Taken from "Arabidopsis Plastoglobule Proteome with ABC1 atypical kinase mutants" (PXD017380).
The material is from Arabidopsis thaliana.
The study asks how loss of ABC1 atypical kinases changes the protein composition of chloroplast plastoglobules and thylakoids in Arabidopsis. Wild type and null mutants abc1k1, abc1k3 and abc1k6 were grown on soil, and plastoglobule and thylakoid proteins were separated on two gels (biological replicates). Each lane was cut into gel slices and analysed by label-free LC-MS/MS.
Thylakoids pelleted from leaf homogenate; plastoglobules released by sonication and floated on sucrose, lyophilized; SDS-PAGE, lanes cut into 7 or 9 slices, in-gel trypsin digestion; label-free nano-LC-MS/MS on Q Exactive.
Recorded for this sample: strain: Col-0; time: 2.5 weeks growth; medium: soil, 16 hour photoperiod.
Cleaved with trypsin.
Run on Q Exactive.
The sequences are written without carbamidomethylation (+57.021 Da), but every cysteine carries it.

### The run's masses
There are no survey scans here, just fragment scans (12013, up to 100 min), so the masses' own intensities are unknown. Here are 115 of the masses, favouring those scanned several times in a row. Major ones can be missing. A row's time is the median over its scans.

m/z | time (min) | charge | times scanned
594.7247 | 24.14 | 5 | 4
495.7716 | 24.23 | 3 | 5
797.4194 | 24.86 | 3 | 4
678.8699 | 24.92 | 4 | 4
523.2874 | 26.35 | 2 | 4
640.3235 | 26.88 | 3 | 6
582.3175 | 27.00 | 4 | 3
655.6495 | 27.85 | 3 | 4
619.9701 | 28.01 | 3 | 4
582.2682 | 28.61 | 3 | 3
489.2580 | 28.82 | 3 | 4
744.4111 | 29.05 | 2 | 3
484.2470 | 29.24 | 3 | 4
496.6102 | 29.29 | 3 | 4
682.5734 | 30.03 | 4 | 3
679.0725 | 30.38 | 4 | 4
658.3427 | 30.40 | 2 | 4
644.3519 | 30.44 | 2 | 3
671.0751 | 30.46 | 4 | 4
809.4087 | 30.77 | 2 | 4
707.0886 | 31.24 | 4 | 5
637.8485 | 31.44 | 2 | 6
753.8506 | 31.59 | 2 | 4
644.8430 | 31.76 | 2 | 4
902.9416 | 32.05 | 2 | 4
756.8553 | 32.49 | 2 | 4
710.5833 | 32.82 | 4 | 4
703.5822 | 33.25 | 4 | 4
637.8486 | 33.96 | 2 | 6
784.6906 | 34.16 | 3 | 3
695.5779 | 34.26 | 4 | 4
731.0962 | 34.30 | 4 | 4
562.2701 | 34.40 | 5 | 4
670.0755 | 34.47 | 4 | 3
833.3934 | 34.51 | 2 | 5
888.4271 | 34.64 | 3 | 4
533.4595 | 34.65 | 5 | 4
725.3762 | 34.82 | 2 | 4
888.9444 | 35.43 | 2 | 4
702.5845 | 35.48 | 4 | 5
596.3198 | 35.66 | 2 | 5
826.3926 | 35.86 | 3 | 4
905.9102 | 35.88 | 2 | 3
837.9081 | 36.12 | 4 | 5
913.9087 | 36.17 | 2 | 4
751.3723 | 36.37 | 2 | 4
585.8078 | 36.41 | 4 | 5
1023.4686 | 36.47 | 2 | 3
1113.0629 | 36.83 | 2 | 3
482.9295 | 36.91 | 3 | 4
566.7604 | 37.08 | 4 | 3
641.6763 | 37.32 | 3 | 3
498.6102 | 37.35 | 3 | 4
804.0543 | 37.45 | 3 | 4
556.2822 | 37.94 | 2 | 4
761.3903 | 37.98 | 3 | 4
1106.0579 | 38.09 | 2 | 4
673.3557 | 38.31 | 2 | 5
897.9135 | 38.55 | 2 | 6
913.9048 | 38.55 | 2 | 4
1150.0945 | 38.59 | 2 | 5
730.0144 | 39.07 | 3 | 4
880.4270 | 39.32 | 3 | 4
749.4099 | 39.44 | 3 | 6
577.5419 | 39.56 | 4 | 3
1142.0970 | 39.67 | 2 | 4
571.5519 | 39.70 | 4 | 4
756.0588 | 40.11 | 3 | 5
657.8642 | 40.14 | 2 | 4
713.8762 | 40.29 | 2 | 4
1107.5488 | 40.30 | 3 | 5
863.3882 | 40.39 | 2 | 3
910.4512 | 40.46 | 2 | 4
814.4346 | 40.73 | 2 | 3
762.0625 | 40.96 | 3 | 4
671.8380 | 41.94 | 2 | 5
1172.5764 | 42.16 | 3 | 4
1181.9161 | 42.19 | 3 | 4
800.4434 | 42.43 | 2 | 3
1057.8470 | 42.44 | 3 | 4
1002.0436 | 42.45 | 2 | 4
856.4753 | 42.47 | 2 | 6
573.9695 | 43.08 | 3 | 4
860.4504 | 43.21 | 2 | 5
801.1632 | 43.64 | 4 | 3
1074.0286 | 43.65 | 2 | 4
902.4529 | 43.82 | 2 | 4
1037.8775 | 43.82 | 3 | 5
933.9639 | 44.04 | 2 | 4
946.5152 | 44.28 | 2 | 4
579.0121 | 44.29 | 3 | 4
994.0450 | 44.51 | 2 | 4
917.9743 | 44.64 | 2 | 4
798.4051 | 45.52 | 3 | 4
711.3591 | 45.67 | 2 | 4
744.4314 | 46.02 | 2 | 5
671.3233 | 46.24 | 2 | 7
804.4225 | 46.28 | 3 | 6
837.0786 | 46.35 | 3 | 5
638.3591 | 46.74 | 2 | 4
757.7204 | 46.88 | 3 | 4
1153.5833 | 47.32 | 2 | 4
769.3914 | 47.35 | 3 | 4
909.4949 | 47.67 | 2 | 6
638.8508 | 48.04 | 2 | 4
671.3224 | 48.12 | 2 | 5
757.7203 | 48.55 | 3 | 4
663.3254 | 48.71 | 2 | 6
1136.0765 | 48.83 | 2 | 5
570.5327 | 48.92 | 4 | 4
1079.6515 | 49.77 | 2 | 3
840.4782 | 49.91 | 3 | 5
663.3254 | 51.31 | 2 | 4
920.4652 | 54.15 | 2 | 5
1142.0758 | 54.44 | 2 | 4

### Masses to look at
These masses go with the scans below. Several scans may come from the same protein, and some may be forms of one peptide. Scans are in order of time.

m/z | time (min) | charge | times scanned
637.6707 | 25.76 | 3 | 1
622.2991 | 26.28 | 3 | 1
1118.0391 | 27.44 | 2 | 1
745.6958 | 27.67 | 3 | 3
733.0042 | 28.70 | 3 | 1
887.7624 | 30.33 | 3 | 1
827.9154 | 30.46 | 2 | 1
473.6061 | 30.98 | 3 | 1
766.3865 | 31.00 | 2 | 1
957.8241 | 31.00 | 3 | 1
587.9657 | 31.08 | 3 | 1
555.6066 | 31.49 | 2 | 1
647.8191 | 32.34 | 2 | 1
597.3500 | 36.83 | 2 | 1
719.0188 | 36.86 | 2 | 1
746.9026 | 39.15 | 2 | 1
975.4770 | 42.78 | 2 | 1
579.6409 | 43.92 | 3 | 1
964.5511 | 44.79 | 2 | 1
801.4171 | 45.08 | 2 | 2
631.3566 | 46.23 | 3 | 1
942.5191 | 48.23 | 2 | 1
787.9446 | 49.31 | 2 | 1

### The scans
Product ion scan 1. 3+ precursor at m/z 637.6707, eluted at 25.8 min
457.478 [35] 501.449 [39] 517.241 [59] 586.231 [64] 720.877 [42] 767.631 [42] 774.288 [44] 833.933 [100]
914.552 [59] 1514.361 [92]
Marked peaks: 914.55 [y8], 720.88 [y14^2], 833.93 [y16^2]
Hits:
1) LMPESGGSTHHLAHVPLK - low, 60%
2) none of these - low, 40%
Protein: Nuclear pore complex protein GP210 (GB210, F4KHD8), if the peptide is right

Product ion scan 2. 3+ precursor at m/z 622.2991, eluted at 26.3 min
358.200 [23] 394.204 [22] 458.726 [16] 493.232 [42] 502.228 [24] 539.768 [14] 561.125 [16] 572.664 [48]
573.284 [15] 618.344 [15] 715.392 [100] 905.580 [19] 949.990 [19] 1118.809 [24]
Marked peaks: 618.34 [y5], 715.39 [y6], 358.20 [y6^2], 539.77 [y9^2], 394.20 [b7^2], 458.73 [b8^2], 502.23 [b9^2], 493.23 [b9-18^2]
Hits:
1) HVGHQIDESM(ox)PQFPAR - high, 90%
Protein: Pentatricopeptide repeat-containing protein MRL1, chloroplastic (MRL1, Q0WLC6)

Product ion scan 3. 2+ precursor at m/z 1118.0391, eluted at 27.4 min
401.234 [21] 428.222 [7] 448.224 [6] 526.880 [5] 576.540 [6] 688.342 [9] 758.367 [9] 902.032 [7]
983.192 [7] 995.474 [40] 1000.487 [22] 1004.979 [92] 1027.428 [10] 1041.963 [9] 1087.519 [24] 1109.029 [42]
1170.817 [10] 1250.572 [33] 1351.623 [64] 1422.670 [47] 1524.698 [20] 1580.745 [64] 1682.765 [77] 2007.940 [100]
Marked peaks: 758.37 [y7], 1000.49 [y10], 1087.52 [y11], 1250.57 [y12], 1351.62 [y13], 1422.67 [y14], 1580.75 [y16], 2007.94 [y21], 995.47 [y21-18^2], 1109.03 [precursor-18^2]
Hits:
1) QVPTGATGTATYSGNAAQGTPER - high, 90%
Protein: Nuclear pore complex protein GP210 (GB210, F4KHD8)

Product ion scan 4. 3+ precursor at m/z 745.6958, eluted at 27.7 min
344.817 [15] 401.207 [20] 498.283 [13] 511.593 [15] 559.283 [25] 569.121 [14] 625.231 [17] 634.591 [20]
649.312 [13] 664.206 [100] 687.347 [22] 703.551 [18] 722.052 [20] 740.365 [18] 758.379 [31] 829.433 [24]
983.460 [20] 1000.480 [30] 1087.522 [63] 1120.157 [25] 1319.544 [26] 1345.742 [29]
The same neutral mass as scan 3, in a different charge state and at about the same time. The peaks in common include scan 3's y7, y10 and y11.
Marked peaks: 401.21 [y3], 559.28 [y5], 687.35 [y6], 758.38 [y7], 829.43 [y8], 1000.48 [y10], 1087.52 [y11], 740.37 [y7-18], 983.46 [y10-17]
Hits:
1) QVPTGATGTATYSGNAAQGTPER - high, 90%
Protein: Nuclear pore complex protein GP210 (GB210, F4KHD8)

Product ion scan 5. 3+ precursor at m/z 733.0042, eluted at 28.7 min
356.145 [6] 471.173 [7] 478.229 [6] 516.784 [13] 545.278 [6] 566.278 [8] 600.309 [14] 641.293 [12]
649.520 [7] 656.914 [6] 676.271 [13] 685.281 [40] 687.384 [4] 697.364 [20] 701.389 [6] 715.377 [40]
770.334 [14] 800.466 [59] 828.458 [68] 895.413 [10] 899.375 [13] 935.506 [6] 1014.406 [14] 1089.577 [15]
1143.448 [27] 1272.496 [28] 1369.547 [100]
Marked peaks: 478.23 [y4], 641.29 [y5], 770.33 [y6], 899.38 [y7], 1014.41 [y8], 1143.45 [y9], 1272.50 [y10], 1369.55 [y11], 685.28 [y11^2], 715.38 [b7], 828.46 [b8], 676.27 [y11-18^2], 697.36 [b7-18], 687.38 [a7], 800.47 [a8], 356.15 [int PEE], 471.17 [int PEED]
Hits:
1) LRPSSSSIPEEDEEYTDSR - very high, 99%
Protein: Protein CROWDED NUCLEI 2 (CRWN2, Q9SAF6)

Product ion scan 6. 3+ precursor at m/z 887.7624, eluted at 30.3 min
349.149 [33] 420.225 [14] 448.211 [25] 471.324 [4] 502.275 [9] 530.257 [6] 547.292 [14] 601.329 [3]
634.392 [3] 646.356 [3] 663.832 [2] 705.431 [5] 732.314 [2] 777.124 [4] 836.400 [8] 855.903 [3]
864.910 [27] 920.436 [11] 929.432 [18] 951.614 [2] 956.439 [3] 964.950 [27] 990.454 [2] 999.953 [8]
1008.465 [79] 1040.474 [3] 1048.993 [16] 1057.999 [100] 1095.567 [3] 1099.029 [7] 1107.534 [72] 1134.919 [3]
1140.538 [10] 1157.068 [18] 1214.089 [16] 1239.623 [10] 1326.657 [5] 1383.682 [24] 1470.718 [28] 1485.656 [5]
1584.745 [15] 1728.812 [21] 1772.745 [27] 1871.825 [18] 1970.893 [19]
Marked peaks: 471.32 [y4], 634.39 [y5], 705.43 [y6], 1095.57 [y10], 1239.62 [y12], 1326.66 [y13], 663.83 [y13^2], 1383.68 [y14], 1470.72 [y15], 1584.75 [y16], 836.40 [y17^2], 1728.81 [y18], 864.91 [y18^2], 929.43 [y19^2], 964.95 [y20^2], 1008.47 [y21^2], 1058.00 [y22^2], 1107.53 [y23^2], 1157.07 [y24^2], 1214.09 [y25^2], 349.15 [b3], 547.29 [b5], 646.36 [b6], 855.90 [y18-18^2], 920.44 [y19-18^2], 956.44 [y20-17^2], 999.95 [y21-17^2], 1048.99 [y22-18^2], 1099.03 [y23-17^2], 530.26 [b5-17]
Hits:
1) AYNVVVSAEGSNSGSGSSSSEAYKVPK - very high, 99%
Protein: Protein PLASTID TRANSCRIPTIONALLY ACTIVE 16, chloroplastic (PTAC16, Q9STF2)

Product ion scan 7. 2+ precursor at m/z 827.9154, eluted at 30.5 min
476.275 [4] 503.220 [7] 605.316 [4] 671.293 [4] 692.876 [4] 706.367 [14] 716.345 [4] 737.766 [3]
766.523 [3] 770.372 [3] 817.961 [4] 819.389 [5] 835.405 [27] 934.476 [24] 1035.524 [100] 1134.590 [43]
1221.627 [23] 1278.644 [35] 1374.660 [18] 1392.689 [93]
Marked peaks: 476.28 [y4], 605.32 [y5], 706.37 [y6], 835.41 [y7], 934.48 [y8], 1035.52 [y9], 1134.59 [y10], 1221.63 [y11], 1278.64 [y12], 1392.69 [y13], 503.22 [b5-18]
Hits:
1) YVNGSVTVETEEVTK - very high, 99%
Protein: Protein ACTIVITY OF BC1 COMPLEX KINASE 8, chloroplastic (ABC1K8, Q93Y08)

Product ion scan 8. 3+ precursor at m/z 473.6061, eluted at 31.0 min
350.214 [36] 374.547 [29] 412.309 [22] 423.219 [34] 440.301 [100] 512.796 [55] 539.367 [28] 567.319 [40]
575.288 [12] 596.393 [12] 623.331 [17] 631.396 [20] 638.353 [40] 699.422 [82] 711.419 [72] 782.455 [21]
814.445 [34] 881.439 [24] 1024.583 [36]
Marked peaks: 699.42 [y6], 350.21 [y6^2], 814.45 [y7], 1024.58 [y9], 512.80 [y9^2]
Hits:
1) SPLPPIDPEAVKR - high, 90%
Protein: DEAD-box ATP-dependent RNA helicase 26 (RH26, Q9FNM7)

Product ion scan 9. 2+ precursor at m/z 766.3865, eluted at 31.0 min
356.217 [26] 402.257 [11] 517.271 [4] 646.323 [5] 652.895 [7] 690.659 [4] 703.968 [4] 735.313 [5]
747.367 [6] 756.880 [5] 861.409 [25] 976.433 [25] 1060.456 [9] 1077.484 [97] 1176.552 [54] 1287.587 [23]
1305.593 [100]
Marked peaks: 517.27 [y4], 646.32 [y5], 747.37 [y6], 861.41 [y7], 976.43 [y8], 1077.48 [y9], 1176.55 [y10], 1305.59 [y11], 356.22 [b3], 1060.46 [y9-17], 1287.59 [y11-18]
Hits:
1) IIEVTDNTEDINR - very high, 99%
Protein: COP1-interacting protein 4.1 (CIP41, F4JHQ0)

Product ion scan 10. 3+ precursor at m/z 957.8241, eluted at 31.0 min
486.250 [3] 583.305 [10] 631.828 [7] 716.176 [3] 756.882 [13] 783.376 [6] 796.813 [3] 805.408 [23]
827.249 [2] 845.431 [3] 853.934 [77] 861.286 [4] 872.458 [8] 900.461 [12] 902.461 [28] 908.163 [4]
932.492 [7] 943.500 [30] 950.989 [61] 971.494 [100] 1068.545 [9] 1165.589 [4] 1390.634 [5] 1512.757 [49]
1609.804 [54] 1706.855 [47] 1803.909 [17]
Marked peaks: 1512.76 [y15], 756.88 [y15^2], 1609.80 [y16], 805.41 [y16^2], 1706.86 [y17], 853.93 [y17^2], 1803.91 [y18], 902.46 [y18^2], 950.99 [y19^2], 900.46 [b10], 971.49 [b11], 486.25 [b11^2], 1068.55 [b12], 1165.59 [b13], 583.31 [b13^2], 631.83 [b14^2], 845.43 [y17-17^2], 783.38 [b9-18], 872.46 [a10], 943.50 [a11]
Hits:
1) RVDAGGASSVAPPPPPPTNVESGGEEVAVK - low, 60%
2) none of these - low, 40%
Protein: T1N15.25 (Q9LP61), if the peptide is right

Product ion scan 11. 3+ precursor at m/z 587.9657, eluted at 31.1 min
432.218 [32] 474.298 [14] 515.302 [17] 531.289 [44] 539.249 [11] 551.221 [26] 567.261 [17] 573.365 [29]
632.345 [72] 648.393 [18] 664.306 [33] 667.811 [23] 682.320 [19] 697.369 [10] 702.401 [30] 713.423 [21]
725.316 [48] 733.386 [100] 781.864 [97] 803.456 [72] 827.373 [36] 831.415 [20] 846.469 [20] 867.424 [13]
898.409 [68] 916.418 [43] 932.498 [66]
Marked peaks: 432.22 [y3], 531.29 [y4], 632.35 [y5], 733.39 [y6], 846.47 [y7], 682.32 [b6], 916.42 [b8], 551.22 [b5-18], 664.31 [b6-18], 827.37 [b7-18], 898.41 [b8-18]
Hits:
1) EQSSHLYALTTVEQR - high, 90%
Protein: Protein CROWDED NUCLEI 2 (CRWN2, Q9SAF6)

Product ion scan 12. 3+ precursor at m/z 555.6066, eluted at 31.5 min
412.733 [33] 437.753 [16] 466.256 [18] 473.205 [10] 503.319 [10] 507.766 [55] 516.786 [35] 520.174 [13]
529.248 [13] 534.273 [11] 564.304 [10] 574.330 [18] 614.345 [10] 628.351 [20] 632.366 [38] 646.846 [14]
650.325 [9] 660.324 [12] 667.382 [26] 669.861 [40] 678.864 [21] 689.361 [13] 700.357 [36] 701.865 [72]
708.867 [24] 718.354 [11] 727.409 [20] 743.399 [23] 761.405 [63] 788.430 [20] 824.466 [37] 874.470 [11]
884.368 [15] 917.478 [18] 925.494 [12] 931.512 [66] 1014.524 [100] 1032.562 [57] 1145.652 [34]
Marked peaks: 503.32 [y4], 632.37 [y5], 761.41 [y6], 437.75 [y7^2], 931.51 [y8], 466.26 [y8^2], 1032.56 [y9], 516.79 [y9^2], 1145.65 [y10], 646.85 [y11^2], 520.17 [b4], 614.35 [y5-18], 743.40 [y6-18], 701.87 [y12-18^2], 534.27 [precursor-64^3]
Hits:
1) DEQM(ox)ITGLEEEVKK - very high, 99%
Protein: Protein REDUCED CHLOROPLAST COVERAGE 1 (REC1, F4HS99)
Probable co-eluting peptide: YSSVTLPEVDGDVKR (3+), giving 574.33 [y5], 689.36 [y6], 788.43 [y7], 917.48 [y8], 1014.52 [y9]

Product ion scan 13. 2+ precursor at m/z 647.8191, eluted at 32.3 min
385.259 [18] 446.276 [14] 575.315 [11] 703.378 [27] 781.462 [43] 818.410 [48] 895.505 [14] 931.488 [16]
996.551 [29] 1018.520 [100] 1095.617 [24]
Marked peaks: 446.28 [y4], 575.32 [y5], 703.38 [y6], 818.41 [y7], 931.49 [y8], 1018.52 [y9]
Hits:
1) FESLDQESLAR - very high, 99%
Protein: Golgi apparatus membrane protein-like protein ECHIDNA (ECH, Q8LEK2)

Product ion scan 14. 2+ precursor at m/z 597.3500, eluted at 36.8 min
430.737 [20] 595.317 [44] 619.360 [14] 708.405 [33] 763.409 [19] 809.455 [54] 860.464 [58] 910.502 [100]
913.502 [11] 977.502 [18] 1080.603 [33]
Marked peaks: 595.32 [y5], 708.41 [y6], 809.46 [y7], 910.50 [y8], 1080.60 [y10]
Hits:
1) LGITTLYVSAR - very high, 99%
Protein: Nuclear pore complex protein GP210 (GB210, F4KHD8)

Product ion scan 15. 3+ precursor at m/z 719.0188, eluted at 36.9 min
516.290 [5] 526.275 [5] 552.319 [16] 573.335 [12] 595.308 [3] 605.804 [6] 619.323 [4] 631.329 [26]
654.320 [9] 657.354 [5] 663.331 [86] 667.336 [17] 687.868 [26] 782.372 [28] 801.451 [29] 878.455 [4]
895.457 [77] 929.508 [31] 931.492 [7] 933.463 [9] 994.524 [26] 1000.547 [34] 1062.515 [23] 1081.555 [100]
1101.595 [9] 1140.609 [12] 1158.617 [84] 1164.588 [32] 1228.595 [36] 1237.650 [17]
Marked peaks: nothing assigned
Hits: unknown
Seems to contain ions of: LYGTAQDIEGVIR (2+), giving 573.34 [y5], 801.45 [y7], 929.51 [y8], 1000.55 [y9], 1101.60 [y10], 1158.62 [y11]

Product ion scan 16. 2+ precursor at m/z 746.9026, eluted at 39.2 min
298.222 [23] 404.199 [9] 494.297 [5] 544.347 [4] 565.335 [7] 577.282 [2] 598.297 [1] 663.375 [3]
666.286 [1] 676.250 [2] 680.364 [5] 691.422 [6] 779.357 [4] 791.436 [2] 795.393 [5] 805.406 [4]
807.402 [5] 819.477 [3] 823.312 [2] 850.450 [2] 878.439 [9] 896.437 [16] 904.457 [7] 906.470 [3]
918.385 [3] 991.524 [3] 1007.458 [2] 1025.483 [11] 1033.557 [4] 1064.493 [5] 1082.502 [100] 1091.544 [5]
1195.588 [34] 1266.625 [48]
Marked peaks: 494.30 [y4], 565.34 [y5], 680.36 [y6], 795.39 [y7], 896.44 [y8], 1025.48 [y9], 1082.50 [y10], 1195.59 [y11], 598.30 [y11^2], 1266.63 [y12], 1064.49 [y10-18]
Hits:
1) LLAIGETDDASFIK - very high, 99%
Protein: Magnesium-protoporphyrin IX monomethyl ester [oxidative] cyclase, chloroplastic (CRD1, Q9M591)

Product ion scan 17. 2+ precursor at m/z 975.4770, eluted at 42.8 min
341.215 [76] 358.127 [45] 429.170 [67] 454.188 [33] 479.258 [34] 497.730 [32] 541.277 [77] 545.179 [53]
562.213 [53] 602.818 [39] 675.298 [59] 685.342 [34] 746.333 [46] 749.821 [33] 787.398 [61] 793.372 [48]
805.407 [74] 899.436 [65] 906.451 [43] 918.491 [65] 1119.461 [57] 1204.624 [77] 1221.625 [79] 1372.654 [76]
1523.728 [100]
Marked peaks: nothing assigned
Hits: unknown

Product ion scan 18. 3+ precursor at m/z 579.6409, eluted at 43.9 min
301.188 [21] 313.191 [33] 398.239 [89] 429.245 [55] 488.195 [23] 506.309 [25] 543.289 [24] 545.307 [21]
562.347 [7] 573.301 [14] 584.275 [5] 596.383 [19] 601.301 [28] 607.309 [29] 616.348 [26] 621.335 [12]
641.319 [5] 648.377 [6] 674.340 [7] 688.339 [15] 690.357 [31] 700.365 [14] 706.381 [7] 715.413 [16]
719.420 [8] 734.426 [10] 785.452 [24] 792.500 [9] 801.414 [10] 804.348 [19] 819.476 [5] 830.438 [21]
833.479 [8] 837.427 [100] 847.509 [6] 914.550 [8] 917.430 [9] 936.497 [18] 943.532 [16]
Marked peaks: 429.25 [y4], 543.29 [y5], 690.36 [y6], 837.43 [y7], 936.50 [y8], 801.41 [b7], 601.30 [int PEFNL], 700.37 [int PEFNLV]
Hits:
1) VTPEFNLVFFNPNAK - high, 90%
Protein: Nuclear pore complex protein GP210 (GB210, F4KHD8)
Probable co-eluting peptide: IAQIIGPVLDVAFPPGK (3+), giving 301.19 [y3], 398.24 [y4], 545.31 [y5], 616.35 [y6], 715.41 [y7], 792.50 [b8], 830.44 [y8]

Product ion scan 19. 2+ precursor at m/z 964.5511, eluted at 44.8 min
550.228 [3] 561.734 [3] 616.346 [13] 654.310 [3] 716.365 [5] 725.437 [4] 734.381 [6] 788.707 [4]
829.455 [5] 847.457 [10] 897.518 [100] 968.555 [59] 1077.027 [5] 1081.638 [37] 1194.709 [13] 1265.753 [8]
Marked peaks: 616.35 [y6], 897.52 [y9], 968.56 [y10], 1081.64 [y11], 1194.71 [y12], 1265.75 [y13], 734.38 [b7], 847.46 [b8], 716.37 [b7-18], 829.46 [b8-18]
Hits:
1) SLVFSEALLAPAIPSVSAR - high, 90%
Protein: Dicarboxylate transporter 1, chloroplastic (DIT1, Q9LXV3)

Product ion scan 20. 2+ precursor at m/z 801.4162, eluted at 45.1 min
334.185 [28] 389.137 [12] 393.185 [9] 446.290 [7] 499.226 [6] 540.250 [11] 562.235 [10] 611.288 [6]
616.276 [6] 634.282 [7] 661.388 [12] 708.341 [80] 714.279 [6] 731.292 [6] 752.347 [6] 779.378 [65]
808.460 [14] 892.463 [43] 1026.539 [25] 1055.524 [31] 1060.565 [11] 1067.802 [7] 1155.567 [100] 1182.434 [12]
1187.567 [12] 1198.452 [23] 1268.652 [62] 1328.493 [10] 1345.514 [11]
Marked peaks: 446.29 [y4], 661.39 [y6], 808.46 [y7], 1026.54 [y8], 1155.57 [y9], 1268.65 [y10]
Hits:
1) YGLIEW(diox)FSQTVVK - high, 90%
Protein: Dicarboxylate transporter 1, chloroplastic (DIT1, Q9LXV3)

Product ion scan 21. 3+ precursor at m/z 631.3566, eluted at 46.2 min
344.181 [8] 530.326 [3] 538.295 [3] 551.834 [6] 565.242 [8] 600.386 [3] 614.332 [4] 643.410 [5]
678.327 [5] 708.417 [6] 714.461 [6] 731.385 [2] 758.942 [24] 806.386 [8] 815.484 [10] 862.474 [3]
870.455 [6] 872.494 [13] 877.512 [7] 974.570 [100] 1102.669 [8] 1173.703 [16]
Marked peaks: 530.33 [y4], 643.41 [y5], 714.46 [y6], 877.51 [y7], 974.57 [y8], 1102.67 [y9], 551.83 [y9^2], 1173.70 [y10], 708.42 [y12^2], 758.94 [y13^2], 815.48 [y14^2], 344.18 [int ITE]
Hits:
1) FDITEIAKPYALELLR - very high, 99%
Protein: Protein ACTIVITY OF BC1 COMPLEX KINASE 8, chloroplastic (ABC1K8, Q93Y08)

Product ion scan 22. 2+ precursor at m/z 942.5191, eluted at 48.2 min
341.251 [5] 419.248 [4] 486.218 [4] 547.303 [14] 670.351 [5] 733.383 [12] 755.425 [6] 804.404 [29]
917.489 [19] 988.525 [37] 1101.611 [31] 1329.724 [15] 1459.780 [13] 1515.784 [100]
Marked peaks: 419.25 [y3], 547.30 [y4], 804.40 [y7], 917.49 [y8], 988.53 [y9], 1101.61 [y10], 1329.72 [y12], 1515.78 [y14], 670.35 [b7]
Hits:
1) LAAIGEDLLAIAADQPFR - very high, 99%
Protein: Protein ACTIVITY OF BC1 COMPLEX KINASE 8, chloroplastic (ABC1K8, Q93Y08)

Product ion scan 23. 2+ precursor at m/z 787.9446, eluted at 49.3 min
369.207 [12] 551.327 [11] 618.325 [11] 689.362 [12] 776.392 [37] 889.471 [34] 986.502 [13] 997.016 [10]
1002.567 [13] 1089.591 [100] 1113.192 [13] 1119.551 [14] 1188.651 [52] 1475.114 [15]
Marked peaks: 618.33 [y6], 689.36 [y7], 776.39 [y8], 889.47 [y9], 1002.57 [y10], 1089.59 [y11], 1188.65 [y12], 369.21 [b4-18]
Hits:
1) TATLVSIISALADSGR - high, 90%
Protein: Pentatricopeptide repeat-containing protein At5g42310, chloroplastic (CRP1, Q8L844)

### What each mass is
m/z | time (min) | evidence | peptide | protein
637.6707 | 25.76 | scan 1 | LMPESGGSTHHLAHVPLK (uncertain) | GB210, if the peptide is right
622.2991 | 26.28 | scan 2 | HVGHQIDESM(ox)PQFPAR | MRL1
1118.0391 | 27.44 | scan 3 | QVPTGATGTATYSGNAAQGTPER | GB210
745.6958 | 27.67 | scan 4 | QVPTGATGTATYSGNAAQGTPER | GB210
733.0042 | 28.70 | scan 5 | LRPSSSSIPEEDEEYTDSR | CRWN2
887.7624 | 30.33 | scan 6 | AYNVVVSAEGSNSGSGSSSSEAYKVPK | PTAC16
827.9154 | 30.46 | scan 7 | YVNGSVTVETEEVTK | ABC1K8
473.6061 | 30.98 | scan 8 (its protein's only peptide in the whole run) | SPLPPIDPEAVKR | RH26 (rests on one peptide)
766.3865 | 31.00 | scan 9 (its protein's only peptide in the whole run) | IIEVTDNTEDINR | CIP41 (rests on one peptide)
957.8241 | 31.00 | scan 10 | RVDAGGASSVAPPPPPPTNVESGGEEVAVK (uncertain) | T1N15.25 (Q9LP61), if the peptide is right
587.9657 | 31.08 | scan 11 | EQSSHLYALTTVEQR | CRWN2
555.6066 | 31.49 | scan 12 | DEQM(ox)ITGLEEEVKK | REC1
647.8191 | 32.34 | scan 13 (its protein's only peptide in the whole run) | FESLDQESLAR | ECH (rests on one peptide)
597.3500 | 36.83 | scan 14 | LGITTLYVSAR | GB210
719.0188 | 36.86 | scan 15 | not assigned | -
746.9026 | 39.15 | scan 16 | LLAIGETDDASFIK | CRD1
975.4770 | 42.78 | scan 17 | not assigned | -
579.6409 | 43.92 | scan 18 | VTPEFNLVFFNPNAK | GB210
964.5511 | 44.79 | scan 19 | SLVFSEALLAPAIPSVSAR | DIT1
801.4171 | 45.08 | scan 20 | YGLIEW(diox)FSQTVVK | DIT1
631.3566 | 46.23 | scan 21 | FDITEIAKPYALELLR | ABC1K8
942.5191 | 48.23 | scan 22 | LAAIGEDLLAIAADQPFR | ABC1K8
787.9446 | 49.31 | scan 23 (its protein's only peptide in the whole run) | TATLVSIISALADSGR | CRP1 (rests on one peptide)

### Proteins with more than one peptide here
- Scans 3, 4, 14 and 18: 3 peptides of Nuclear pore complex protein GP210 (GB210, F4KHD8). These scans cover residues 951-965, 1115-1125 and 1855-1877 of its 1923 residues. Scan 1 may belong here too.
- Scans 5 and 11: 2 peptides of Protein CROWDED NUCLEI 2 (CRWN2, Q9SAF6). These scans cover residues 134-148 and 882-900 of its 1128 residues.
- Scans 7, 21 and 22: 3 peptides of Protein ACTIVITY OF BC1 COMPLEX KINASE 8, chloroplastic (ABC1K8, Q93Y08). These scans cover residues 113-127, 571-588 and 614-629 of its 761 residues.
- Scans 19 and 20: 2 peptides of Dicarboxylate transporter 1, chloroplastic (DIT1, Q9LXV3). These scans cover residues 210-228 and 425-437 of its 557 residues.